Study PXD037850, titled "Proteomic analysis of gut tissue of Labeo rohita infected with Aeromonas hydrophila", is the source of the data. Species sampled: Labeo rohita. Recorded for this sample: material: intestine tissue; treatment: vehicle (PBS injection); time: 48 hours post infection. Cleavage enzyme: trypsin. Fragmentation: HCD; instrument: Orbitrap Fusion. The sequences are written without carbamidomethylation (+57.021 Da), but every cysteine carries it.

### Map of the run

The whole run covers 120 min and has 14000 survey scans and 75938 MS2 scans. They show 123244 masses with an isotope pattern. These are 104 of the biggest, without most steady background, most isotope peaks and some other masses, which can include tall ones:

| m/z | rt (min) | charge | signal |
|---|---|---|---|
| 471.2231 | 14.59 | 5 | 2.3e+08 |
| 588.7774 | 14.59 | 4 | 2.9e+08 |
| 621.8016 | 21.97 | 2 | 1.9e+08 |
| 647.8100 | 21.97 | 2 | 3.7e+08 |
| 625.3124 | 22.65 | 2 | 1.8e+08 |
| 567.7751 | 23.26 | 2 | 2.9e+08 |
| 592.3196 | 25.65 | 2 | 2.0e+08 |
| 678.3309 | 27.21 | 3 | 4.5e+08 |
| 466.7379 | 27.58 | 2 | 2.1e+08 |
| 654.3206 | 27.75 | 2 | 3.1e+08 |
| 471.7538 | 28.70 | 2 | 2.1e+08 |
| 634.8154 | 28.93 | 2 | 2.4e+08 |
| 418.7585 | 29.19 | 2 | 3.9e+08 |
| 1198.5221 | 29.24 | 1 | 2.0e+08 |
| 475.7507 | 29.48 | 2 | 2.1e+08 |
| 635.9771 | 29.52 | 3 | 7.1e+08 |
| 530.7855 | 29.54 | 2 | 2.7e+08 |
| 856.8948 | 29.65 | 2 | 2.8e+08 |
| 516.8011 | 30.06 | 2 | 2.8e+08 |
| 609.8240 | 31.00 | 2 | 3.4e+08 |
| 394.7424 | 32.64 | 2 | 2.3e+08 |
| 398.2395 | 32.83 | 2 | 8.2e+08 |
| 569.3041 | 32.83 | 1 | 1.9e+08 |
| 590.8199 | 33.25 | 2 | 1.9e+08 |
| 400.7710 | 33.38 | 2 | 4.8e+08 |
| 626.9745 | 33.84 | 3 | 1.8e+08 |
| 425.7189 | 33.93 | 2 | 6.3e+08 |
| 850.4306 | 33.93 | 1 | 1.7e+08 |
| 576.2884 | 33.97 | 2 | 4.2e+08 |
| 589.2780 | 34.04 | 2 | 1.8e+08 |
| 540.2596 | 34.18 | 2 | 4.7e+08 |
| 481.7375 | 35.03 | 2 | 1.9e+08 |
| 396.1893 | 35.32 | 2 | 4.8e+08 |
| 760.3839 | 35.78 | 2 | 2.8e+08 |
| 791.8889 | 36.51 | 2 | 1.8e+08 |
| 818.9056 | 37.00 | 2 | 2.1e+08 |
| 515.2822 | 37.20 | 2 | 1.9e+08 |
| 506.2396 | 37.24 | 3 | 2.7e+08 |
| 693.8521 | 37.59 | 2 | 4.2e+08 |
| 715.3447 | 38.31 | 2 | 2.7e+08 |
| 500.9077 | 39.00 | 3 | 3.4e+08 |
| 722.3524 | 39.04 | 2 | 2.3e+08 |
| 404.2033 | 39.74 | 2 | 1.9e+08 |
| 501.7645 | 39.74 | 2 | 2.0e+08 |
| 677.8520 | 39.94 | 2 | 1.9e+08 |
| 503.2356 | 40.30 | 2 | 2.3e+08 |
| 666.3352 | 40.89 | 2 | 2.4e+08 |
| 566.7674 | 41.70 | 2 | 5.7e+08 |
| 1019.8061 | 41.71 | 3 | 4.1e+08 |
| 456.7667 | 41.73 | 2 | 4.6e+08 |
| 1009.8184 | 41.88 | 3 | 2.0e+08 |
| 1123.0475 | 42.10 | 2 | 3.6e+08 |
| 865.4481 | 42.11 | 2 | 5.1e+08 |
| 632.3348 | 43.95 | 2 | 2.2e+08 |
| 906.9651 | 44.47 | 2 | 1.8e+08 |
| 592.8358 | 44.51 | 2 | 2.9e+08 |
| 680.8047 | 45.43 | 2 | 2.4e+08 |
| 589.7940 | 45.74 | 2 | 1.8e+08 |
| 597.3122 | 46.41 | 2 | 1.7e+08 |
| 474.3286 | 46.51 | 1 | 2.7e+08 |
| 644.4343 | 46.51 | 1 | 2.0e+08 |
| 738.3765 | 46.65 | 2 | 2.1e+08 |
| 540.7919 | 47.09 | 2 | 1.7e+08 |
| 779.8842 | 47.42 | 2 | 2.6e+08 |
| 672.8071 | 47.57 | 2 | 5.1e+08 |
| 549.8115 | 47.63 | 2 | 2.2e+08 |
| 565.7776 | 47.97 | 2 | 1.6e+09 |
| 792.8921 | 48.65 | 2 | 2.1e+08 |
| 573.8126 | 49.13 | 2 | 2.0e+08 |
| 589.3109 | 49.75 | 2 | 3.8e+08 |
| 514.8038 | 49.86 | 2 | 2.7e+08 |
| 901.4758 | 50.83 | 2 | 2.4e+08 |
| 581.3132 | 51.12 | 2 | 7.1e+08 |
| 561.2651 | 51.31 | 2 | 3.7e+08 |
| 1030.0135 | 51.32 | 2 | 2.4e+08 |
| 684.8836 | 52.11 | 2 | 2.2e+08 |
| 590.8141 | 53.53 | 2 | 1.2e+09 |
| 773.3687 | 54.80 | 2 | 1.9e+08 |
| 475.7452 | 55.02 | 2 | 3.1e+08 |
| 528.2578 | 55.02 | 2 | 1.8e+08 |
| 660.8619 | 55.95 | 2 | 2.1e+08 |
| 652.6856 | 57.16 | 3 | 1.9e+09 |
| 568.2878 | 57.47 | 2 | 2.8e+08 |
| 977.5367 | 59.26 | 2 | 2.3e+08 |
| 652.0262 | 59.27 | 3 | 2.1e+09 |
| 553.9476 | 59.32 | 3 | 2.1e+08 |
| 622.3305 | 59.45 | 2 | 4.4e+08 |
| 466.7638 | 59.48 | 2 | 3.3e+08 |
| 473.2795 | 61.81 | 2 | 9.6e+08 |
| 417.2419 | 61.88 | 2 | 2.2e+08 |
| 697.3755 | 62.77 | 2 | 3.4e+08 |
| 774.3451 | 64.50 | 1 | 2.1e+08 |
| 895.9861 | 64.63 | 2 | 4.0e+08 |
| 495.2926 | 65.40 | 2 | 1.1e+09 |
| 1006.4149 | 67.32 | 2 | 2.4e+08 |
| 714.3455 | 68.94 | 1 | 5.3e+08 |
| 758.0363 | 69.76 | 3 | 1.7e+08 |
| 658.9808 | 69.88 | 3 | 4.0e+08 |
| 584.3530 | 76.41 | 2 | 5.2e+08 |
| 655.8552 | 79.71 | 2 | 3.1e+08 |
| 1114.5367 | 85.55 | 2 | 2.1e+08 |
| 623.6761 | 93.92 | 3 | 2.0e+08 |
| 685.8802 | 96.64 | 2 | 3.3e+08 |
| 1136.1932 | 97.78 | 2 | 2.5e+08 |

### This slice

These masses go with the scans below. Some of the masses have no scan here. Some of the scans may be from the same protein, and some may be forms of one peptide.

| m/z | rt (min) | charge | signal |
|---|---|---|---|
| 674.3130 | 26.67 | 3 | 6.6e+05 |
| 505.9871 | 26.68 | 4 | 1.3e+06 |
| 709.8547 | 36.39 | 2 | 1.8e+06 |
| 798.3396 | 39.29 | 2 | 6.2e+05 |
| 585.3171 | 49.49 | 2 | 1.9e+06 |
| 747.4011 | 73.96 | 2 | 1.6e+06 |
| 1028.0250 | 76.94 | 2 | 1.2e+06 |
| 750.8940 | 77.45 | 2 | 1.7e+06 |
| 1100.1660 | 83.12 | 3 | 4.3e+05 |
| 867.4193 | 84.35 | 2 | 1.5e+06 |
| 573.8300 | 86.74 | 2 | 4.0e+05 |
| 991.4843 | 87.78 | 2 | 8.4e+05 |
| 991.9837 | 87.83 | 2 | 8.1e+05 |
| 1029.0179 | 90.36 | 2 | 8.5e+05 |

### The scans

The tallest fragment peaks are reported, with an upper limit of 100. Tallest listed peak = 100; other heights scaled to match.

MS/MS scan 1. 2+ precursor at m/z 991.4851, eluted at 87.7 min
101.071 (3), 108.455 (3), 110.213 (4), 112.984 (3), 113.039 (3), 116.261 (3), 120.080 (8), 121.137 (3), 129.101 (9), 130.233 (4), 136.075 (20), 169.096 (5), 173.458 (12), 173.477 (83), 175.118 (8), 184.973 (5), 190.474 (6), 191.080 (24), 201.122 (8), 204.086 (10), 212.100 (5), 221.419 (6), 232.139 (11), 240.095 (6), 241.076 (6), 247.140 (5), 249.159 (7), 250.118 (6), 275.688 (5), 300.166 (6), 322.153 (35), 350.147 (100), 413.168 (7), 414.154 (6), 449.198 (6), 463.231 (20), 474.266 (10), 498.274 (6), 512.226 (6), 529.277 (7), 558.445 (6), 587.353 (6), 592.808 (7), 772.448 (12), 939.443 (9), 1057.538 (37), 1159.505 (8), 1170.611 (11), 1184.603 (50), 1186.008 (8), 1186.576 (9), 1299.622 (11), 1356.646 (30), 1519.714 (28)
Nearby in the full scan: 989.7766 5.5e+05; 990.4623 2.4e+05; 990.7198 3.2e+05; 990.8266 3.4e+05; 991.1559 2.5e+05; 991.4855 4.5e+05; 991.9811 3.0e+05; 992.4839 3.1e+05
Matches: {"YWIYGDPEADAQVLDVK": "fairly confident"}
Protein: Integrin beta (ROHU_036626, A0A498N603)
Peak assignments:
101.07  Imm-Q
129.10  y(1)-H2O
136.08  Imm-Y
300.17  internal WI
322.15  a(2)
350.15  b(2)
449.20  internal IYGD
463.23  b(3)
592.81  y(11)(2+)
772.45  y(7)
1184.60  y(11)
1299.62  y(12)
1356.65  y(13)
1519.71  y(14)

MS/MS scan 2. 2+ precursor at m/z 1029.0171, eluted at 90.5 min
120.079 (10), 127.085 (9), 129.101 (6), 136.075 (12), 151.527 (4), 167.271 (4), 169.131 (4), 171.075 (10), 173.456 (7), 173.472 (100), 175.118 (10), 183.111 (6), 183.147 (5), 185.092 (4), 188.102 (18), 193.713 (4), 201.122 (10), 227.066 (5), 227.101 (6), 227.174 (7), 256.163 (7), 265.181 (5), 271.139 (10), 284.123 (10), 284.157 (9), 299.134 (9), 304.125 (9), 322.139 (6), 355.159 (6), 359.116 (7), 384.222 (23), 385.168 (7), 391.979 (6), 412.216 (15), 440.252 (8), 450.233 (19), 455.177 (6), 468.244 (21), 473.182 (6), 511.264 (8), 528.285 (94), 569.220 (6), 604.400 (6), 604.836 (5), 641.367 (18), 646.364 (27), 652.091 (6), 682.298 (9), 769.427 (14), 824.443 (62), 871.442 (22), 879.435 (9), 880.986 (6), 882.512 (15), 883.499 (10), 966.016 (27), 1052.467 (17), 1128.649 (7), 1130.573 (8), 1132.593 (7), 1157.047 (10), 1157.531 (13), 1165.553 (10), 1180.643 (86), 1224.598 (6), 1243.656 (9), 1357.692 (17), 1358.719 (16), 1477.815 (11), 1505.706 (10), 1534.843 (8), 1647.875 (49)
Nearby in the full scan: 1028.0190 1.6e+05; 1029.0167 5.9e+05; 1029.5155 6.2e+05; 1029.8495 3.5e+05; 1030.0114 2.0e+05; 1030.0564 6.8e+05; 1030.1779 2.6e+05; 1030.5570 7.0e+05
Matches: {"EVEDNLNDVFLQIPGAQR": "fairly confident"}
Protein: Integrin beta (ROHU_036626, A0A498N603)
Peak assignments:
120.08  Imm-F
175.12  y(1)
201.12  a(2)
359.12  internal EDN
455.18  b(4)-H2O
473.18  b(4)
511.26  y(5)-NH3
528.29  y(5)
569.22  b(5)-H2O
641.37  y(6)
682.30  b(6)-H2O
769.43  y(7)
882.51  y(8)
1128.65  y(10)
1243.66  y(11)
1357.69  y(12)

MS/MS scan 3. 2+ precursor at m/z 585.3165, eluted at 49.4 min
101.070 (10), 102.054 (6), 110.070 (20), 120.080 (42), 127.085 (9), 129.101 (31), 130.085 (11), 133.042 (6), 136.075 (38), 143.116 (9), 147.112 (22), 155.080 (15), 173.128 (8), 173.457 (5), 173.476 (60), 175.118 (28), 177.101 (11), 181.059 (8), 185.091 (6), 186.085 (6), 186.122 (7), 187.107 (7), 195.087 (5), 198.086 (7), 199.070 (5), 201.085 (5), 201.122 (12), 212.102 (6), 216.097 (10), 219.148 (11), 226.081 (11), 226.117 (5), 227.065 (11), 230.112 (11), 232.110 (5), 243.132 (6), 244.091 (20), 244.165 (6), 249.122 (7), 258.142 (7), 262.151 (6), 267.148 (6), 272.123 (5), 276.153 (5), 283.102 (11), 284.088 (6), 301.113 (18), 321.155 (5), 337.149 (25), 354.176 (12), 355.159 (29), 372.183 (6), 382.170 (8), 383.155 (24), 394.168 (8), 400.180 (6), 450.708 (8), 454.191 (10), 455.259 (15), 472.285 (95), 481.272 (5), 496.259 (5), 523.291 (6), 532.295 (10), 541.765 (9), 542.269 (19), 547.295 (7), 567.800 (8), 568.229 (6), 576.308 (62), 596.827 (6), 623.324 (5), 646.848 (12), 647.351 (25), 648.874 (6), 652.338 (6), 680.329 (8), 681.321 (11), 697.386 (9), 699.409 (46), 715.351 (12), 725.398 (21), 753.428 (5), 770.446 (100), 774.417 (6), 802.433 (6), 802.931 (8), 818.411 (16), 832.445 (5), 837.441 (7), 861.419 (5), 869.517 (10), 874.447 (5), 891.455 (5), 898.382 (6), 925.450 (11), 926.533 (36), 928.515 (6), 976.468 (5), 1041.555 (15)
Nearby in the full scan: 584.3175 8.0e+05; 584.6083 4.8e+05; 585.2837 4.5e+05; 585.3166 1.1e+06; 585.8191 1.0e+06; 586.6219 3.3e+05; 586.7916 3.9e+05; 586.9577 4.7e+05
Matches: {"QDGVANIPISR": "confident"}
Protein: Integrin beta (ROHU_036626, A0A498N603)
Peak assignments:
101.07  a(1)
173.13  internal IS-CO
175.12  y(1)
186.09  internal AN
201.12  internal IS
216.10  a(2)
226.08  b(2)-H2O
227.07  b(2)-NH3
244.09  b(2)
262.15  y(2)
272.12  internal DGV
283.10  b(3)-H2O
284.09  b(3)-NH3
301.11  b(3)
372.18  a(4)
382.17  b(4)-H2O
383.16  b(4)-NH3
400.18  b(4)
454.19  b(5)-NH3
455.26  y(4)-NH3
472.29  y(4)
568.23  b(6)-NH3
576.31  precursor-H2O(2+)
680.33  b(7)-H2O
681.32  b(7)-NH3
699.41  y(6)
770.45  y(7)
869.52  y(8)
891.46  b(9)-NH3
926.53  y(9)
1041.56  y(10)

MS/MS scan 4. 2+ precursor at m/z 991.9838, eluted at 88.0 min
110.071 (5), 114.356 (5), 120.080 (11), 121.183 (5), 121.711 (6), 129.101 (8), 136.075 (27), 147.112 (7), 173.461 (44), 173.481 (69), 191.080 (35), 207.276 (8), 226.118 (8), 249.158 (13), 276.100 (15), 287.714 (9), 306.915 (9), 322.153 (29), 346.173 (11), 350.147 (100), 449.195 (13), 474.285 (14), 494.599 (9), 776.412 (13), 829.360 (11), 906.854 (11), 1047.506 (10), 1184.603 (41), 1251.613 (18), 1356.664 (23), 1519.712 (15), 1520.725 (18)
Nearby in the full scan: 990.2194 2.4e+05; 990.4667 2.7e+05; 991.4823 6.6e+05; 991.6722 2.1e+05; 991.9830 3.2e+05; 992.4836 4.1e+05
Matches: {"YWIYGDPEADAQVLDVK as its M+1 isotope": "fairly confident"}
Protein: Integrin beta (ROHU_036626, A0A498N603)
Peak assignments:
129.10  y(1)-H2O
136.08  Imm-Y
147.11  y(1)
322.15  a(2)
350.15  b(2)
474.29  y(4)
1184.60  y(11)
1356.66  y(13)
1519.71  y(14)
1520.73  y(14) M+1

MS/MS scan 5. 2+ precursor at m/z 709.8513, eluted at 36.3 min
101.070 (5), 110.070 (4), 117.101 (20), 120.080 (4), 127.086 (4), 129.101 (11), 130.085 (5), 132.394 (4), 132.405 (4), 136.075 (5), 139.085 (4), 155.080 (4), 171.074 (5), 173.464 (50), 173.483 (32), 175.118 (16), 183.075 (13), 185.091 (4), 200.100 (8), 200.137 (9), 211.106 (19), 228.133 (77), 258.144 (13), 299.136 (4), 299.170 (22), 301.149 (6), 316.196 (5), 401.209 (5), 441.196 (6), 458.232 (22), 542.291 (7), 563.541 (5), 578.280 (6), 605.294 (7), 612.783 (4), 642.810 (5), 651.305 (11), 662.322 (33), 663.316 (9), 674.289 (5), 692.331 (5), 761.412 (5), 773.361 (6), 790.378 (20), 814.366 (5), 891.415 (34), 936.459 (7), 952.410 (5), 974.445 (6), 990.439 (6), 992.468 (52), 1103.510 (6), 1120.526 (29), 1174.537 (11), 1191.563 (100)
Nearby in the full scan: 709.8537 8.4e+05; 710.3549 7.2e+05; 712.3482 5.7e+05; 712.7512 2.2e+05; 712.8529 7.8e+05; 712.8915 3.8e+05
Matches: {"VQAQTTQGFGPER": "fairly confident"}
Protein: Integrin beta (ROHU_036626, A0A498N603)
Peak assignments:
101.07  Imm-Q
120.08  Imm-F
127.09  internal GP-CO
155.08  internal GP
175.12  y(1)
200.10  internal QA
200.14  a(2)
211.11  b(2)-NH3
228.13  b(2)
299.17  b(3)
301.15  internal AQT
401.21  y(3)
458.23  y(4)
605.29  y(5)
651.31  y(12)-H2O(2+)
662.32  y(6)
773.36  y(7)-NH3
790.38  y(7)
891.42  y(8)
974.45  y(9)-H2O
992.47  y(9)
1103.51  y(10)-NH3
1120.53  y(10)
1174.54  y(11)-NH3
1191.56  y(11)

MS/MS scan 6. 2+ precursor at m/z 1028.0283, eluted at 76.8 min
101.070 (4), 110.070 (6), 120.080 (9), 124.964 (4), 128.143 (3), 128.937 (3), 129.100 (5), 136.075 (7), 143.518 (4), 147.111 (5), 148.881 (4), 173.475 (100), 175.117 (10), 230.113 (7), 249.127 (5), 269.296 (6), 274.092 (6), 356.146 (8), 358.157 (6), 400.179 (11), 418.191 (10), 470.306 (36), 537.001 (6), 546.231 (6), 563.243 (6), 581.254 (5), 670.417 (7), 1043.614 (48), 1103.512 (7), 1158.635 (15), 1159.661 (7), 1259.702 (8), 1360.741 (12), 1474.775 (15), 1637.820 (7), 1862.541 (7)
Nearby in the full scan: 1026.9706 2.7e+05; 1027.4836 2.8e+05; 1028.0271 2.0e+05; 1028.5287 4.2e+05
Matches: {"STQTYNTTDPLYSIPVVR": "confident"}
Protein: Integrin beta (ROHU_036626, A0A498N603)
Peak assignments:
101.07  Imm-Q
136.08  Imm-Y
175.12  y(1)
230.11  internal TQ
400.18  b(4)-H2O
418.19  b(4)
470.31  y(4)
563.24  b(5)-H2O
581.25  b(5)
670.42  y(6)
1043.61  y(9)
1158.64  y(10)
1259.70  y(11)
1360.74  y(12)
1474.78  y(13)
1637.82  y(14)

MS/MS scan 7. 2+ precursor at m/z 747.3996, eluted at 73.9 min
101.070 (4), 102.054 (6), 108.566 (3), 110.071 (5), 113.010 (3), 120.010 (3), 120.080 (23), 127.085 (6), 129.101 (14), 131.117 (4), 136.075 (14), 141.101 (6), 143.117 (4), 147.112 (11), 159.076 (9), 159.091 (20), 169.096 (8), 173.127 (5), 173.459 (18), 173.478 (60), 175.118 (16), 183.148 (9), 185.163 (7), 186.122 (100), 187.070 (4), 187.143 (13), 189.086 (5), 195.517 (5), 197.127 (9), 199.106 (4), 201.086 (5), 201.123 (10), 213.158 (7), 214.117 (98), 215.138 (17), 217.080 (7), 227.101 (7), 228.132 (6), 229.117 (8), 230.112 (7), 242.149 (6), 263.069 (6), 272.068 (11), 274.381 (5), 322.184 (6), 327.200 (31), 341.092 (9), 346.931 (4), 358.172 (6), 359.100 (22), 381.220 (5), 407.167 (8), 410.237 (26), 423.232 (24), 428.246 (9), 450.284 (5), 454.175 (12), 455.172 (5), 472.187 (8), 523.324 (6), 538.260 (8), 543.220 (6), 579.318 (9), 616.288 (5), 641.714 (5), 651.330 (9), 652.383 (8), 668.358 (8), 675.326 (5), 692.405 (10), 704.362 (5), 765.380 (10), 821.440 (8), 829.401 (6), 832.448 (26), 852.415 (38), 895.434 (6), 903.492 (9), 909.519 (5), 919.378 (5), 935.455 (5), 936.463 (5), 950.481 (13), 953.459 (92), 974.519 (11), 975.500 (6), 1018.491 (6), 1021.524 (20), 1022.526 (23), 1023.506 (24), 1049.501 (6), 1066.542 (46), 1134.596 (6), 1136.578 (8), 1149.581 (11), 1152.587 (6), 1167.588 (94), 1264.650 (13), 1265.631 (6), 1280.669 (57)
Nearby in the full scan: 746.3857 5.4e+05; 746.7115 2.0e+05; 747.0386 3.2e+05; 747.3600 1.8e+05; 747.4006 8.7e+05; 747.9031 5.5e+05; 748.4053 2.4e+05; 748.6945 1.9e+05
Matches: {"NVITLTSNIDTFR": "confident"}
Protein: Integrin beta (ROHU_036626, A0A498N603)
Peak assignments:
120.08  Imm-F
175.12  y(1)
185.16  internal VI-CO
186.12  a(2)
187.14  internal IT-CO
189.09  internal TS
197.13  internal IT-H2O
201.12  internal ID-CO
213.16  internal VI
214.12  b(2)
215.14  internal IT
217.08  internal DT
228.13  internal NI
229.12  internal ID
322.18  y(2)
327.20  b(3)
410.24  b(4)-H2O
423.23  y(3)
428.25  b(4)
523.32  b(5)-H2O
538.26  y(4)
765.38  y(6)
852.42  y(7)
935.46  y(8)-H2O
936.46  y(8)-H2O M+1
953.46  y(8)
1066.54  y(9)
1149.58  y(10)-H2O
1167.59  y(10)
1280.67  y(11)

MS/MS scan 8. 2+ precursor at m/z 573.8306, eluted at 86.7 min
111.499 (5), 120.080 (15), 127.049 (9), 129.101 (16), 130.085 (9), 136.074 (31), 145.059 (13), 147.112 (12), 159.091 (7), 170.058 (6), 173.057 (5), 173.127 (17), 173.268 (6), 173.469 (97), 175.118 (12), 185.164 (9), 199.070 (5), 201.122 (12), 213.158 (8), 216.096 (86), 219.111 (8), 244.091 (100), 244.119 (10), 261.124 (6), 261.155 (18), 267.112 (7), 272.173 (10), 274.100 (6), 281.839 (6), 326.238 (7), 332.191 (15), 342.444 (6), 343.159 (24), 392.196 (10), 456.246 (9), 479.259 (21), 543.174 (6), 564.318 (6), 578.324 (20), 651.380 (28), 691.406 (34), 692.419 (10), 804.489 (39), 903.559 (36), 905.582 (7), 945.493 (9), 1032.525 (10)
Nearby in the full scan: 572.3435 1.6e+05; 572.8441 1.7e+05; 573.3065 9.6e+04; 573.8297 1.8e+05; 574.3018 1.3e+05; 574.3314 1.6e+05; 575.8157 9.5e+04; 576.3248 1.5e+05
Matches: {"[Carbamyl]-EAVLLVFANK": "fairly confident"}
Protein: a variant or close relative of ADP-ribosylation factor (ROHU_013471, A0A498L4Z6)
Peak assignments:
120.08  Imm-F
129.10  y(1)-H2O
130.09  y(1)-NH3
145.06  a(1)
147.11  y(1)
173.06  b(1)
185.16  internal VL-CO
213.16  internal VL
216.10  a(2)
219.11  internal FA
244.09  b(2)
261.16  y(2)
332.19  y(3)
343.16  b(3)
456.25  b(4)
479.26  y(4)
578.32  y(5)
691.41  y(6)
804.49  y(7)
903.56  y(8)

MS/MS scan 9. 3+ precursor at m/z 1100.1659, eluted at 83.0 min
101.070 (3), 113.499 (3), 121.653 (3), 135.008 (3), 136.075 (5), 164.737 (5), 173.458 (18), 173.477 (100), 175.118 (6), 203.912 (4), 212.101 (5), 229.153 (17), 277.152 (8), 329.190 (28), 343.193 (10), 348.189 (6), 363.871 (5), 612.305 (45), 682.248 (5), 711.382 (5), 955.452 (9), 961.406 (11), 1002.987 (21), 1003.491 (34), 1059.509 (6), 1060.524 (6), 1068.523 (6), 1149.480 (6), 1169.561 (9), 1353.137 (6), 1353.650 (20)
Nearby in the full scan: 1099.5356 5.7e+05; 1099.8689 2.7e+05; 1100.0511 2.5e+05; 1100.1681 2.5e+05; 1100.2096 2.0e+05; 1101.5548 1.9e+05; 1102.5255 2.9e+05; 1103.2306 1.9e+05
Matches: {"VCGYNALGEGNYSDVIQCQTLEDVPGEPGR as its M+1 isotope": "tentative"}
Protein: Integrin beta (ROHU_036626, A0A498N603), if the peptide is right
Peak assignments:
101.07  Imm-Q
136.08  Imm-Y
175.12  y(1)
329.19  y(3)
343.19  internal QTL
612.31  y(6)
1068.52  y(10)
1169.56  y(11)

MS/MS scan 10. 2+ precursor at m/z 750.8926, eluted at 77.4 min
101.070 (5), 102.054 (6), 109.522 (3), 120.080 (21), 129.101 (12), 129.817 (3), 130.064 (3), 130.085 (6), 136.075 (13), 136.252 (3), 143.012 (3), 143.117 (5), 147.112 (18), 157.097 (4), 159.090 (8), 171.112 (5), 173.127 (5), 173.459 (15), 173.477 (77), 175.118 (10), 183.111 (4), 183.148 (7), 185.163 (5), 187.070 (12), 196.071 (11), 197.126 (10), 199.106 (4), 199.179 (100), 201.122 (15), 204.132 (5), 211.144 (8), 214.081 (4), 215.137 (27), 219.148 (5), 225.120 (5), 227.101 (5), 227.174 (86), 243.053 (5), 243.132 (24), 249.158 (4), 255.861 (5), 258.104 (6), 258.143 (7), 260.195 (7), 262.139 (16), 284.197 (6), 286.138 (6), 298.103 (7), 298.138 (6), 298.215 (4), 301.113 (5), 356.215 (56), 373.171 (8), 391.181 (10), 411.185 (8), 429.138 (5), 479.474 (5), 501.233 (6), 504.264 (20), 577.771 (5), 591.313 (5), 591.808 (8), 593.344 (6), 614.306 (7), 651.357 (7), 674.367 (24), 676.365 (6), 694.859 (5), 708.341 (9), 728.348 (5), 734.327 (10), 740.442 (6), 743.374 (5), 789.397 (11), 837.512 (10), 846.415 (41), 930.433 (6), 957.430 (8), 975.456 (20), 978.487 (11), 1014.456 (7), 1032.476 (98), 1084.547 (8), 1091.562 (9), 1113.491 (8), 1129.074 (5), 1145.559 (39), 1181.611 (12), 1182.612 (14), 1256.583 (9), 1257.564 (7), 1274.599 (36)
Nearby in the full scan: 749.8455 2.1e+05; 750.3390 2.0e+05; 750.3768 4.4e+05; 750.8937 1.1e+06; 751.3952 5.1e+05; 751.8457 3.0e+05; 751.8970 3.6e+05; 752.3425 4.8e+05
Matches: {"LLELGEGDGLLEDK": "confident"}
Protein: Integrin beta (ROHU_036626, A0A498N603)
Peak assignments:
102.05  Imm-E
129.10  y(1)-H2O
130.09  y(1)-NH3
143.12  internal LG-CO
147.11  y(1)
171.11  internal LG
187.07  internal GE
199.18  a(2)
215.14  internal LE-CO
225.12  internal LE-H2O
227.17  b(2)
243.13  internal LE
262.14  y(2)
284.20  internal GLL
286.14  internal DGL
356.22  b(3)
373.17  y(3)-H2O
391.18  y(3)
504.26  y(4)
674.37  y(6)
789.40  y(7)
846.42  y(8)
975.46  y(9)
1032.48  y(10)
1145.56  y(11)
1256.58  y(12)-H2O
1257.56  y(12)-NH3
1274.60  y(12)

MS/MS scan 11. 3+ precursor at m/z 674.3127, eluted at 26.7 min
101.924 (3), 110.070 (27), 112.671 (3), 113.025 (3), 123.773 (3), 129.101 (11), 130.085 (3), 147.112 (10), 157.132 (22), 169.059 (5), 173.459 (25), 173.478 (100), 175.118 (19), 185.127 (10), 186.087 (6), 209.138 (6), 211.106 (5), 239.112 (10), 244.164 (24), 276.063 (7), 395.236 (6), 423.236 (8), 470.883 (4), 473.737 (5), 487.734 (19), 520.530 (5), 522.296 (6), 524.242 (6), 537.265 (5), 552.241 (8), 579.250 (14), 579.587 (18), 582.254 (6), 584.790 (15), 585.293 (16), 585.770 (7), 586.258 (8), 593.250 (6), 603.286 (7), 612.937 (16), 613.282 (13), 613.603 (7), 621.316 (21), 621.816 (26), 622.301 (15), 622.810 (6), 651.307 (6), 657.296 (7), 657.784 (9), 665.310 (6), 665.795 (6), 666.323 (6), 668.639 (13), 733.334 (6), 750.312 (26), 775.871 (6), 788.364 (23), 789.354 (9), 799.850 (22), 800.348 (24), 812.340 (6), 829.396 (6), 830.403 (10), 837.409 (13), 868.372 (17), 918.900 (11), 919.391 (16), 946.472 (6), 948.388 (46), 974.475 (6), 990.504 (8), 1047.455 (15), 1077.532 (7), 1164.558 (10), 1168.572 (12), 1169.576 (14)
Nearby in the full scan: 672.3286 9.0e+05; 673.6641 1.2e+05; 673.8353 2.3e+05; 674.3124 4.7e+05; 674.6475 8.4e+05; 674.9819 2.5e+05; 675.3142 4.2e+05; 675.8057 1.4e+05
Matches: {"ALTHVGEEHVCNANQADR": "confident"}
Protein: Integrin beta (ROHU_036626, A0A498N603)
Peak assignments:
110.07  Imm-H
157.13  a(2)
175.12  y(1)
185.13  b(2)
395.24  a(4)
423.24  b(4)
487.73  b(9)(2+)
522.30  b(5)
524.24  y(9)(2+)
537.27  b(10)(2+)
579.25  y(15)(3+)
579.59  y(15)(3+) M+1
586.26  y(5)-NH3
603.29  y(5)
612.94  y(16)(3+)
657.30  y(11)(2+)
665.31  b(12)-H2O(2+)
665.80  b(12)-NH3(2+)
668.64  precursor-NH3(3+)
750.31  y(13)(2+)
788.36  y(7)
799.85  y(14)(2+)
800.35  y(14)(2+) M+1
837.41  b(8)
868.37  y(15)(2+)
918.90  y(16)(2+)
946.47  a(9)
948.39  y(8)
974.48  b(9)
1047.46  y(9)

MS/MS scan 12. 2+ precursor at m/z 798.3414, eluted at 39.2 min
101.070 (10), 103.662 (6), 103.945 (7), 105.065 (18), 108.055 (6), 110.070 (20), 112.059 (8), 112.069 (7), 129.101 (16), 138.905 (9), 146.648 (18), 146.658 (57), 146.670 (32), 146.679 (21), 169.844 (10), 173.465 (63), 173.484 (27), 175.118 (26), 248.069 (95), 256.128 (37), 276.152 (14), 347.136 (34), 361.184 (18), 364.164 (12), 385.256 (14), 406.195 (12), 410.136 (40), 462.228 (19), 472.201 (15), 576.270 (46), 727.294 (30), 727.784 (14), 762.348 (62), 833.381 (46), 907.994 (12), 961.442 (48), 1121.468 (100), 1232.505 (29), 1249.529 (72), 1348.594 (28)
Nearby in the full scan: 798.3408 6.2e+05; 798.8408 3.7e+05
Matches: {"SCVQCQAWNTGER": "confident"}
Protein: Integrin beta (ROHU_036626, A0A498N603)
Peak assignments:
101.07  Imm-Q
175.12  y(1)
248.07  b(2)
347.14  b(3)
361.18  y(3)
462.23  y(4)
576.27  y(5)
762.35  y(6)
833.38  y(7)
961.44  y(8)
1121.47  y(9)
1232.51  y(10)-NH3
1249.53  y(10)
1348.59  y(11)

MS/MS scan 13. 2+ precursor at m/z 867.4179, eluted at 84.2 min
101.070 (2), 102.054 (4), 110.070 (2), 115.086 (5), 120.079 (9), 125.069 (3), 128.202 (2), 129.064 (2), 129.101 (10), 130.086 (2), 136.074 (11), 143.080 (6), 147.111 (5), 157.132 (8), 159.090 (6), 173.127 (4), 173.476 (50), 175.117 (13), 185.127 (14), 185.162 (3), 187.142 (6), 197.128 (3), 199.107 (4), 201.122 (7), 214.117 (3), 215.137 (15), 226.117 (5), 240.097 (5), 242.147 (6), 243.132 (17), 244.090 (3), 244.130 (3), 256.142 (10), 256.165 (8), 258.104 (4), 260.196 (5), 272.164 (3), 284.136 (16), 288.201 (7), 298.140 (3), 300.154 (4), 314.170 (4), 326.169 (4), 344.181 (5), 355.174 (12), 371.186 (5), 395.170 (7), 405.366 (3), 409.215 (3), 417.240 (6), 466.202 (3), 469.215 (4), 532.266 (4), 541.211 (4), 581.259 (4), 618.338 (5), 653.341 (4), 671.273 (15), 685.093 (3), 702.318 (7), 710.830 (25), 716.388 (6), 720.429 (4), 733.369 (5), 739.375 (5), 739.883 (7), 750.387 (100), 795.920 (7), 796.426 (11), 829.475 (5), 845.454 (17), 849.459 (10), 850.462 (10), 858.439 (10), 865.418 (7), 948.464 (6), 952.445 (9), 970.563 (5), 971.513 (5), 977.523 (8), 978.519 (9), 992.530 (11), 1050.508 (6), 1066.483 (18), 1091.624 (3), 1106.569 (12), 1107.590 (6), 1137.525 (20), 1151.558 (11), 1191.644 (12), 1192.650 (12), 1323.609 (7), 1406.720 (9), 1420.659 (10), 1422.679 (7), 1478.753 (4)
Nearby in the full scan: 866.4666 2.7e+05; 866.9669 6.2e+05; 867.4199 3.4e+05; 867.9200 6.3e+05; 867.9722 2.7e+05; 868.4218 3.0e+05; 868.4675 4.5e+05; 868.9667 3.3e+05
Matches: {"LAEPWANSDPPFSFR": "confident"}
Protein: Integrin beta (ROHU_036626, A0A498N603)
Peak assignments:
102.05  Imm-E
120.08  Imm-F
157.13  a(2)
159.09  Imm-W
175.12  y(1)
185.13  b(2)
298.14  internal AEP
314.17  b(3)
355.17  internal PWA
409.22  y(3)
469.22  internal PWAN
653.34  y(5)
671.27  internal PWANSD
702.32  y(12)-NH3(2+)
710.83  y(12)(2+)
733.37  y(6)-NH3
750.39  y(6)
865.42  y(7)
952.45  y(8)
1066.48  y(9)
1137.53  y(10)
1323.61  y(11)
1420.66  y(12)

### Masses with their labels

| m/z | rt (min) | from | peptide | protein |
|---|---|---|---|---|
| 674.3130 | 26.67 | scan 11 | ALTHVGEEHVCNANQADR | Integrin beta (A0A498N603) |
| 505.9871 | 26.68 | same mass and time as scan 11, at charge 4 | ALTHVGEEHVCNANQADR | Integrin beta (A0A498N603) |
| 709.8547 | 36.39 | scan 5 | VQAQTTQGFGPER | Integrin beta (A0A498N603) |
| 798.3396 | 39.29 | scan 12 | SCVQCQAWNTGER | Integrin beta (A0A498N603) |
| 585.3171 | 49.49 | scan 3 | QDGVANIPISR | Integrin beta (A0A498N603) |
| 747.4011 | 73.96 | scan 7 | NVITLTSNIDTFR | Integrin beta (A0A498N603) |
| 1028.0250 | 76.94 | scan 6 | STQTYNTTDPLYSIPVVR | Integrin beta (A0A498N603) |
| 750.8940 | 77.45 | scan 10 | LLELGEGDGLLEDK | Integrin beta (A0A498N603) |
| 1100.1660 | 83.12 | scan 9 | VCGYNALGEGNYSDVIQCQTLEDVPGEPGR as its M+1 isotope (uncertain) | Integrin beta (A0A498N603), if the peptide is right |
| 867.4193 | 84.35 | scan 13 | LAEPWANSDPPFSFR | Integrin beta (A0A498N603) |
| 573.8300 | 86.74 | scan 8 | [Carbamyl]-EAVLLVFANK | a variant or close relative of ADP-ribosylation factor (A0A498L4Z6) |
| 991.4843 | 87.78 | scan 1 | YWIYGDPEADAQVLDVK | Integrin beta (A0A498N603) |
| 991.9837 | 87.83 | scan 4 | YWIYGDPEADAQVLDVK as its M+1 isotope | Integrin beta (A0A498N603) |
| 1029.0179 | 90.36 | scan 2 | EVEDNLNDVFLQIPGAQR | Integrin beta (A0A498N603) |

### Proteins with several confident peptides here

- Scans 1, 2, 3, 4, 5, 6, 7, 10, 11, 12 and 13: 10 peptides of Integrin beta (ROHU_036626, A0A498N603). These scans cover residues 155-182, 379-396, 598-610, 816-833, 974-984, 1031-1044, 1086-1103, 1240-1256 and 1801-1813 of its 1906 residues. Scan 9 may belong here too.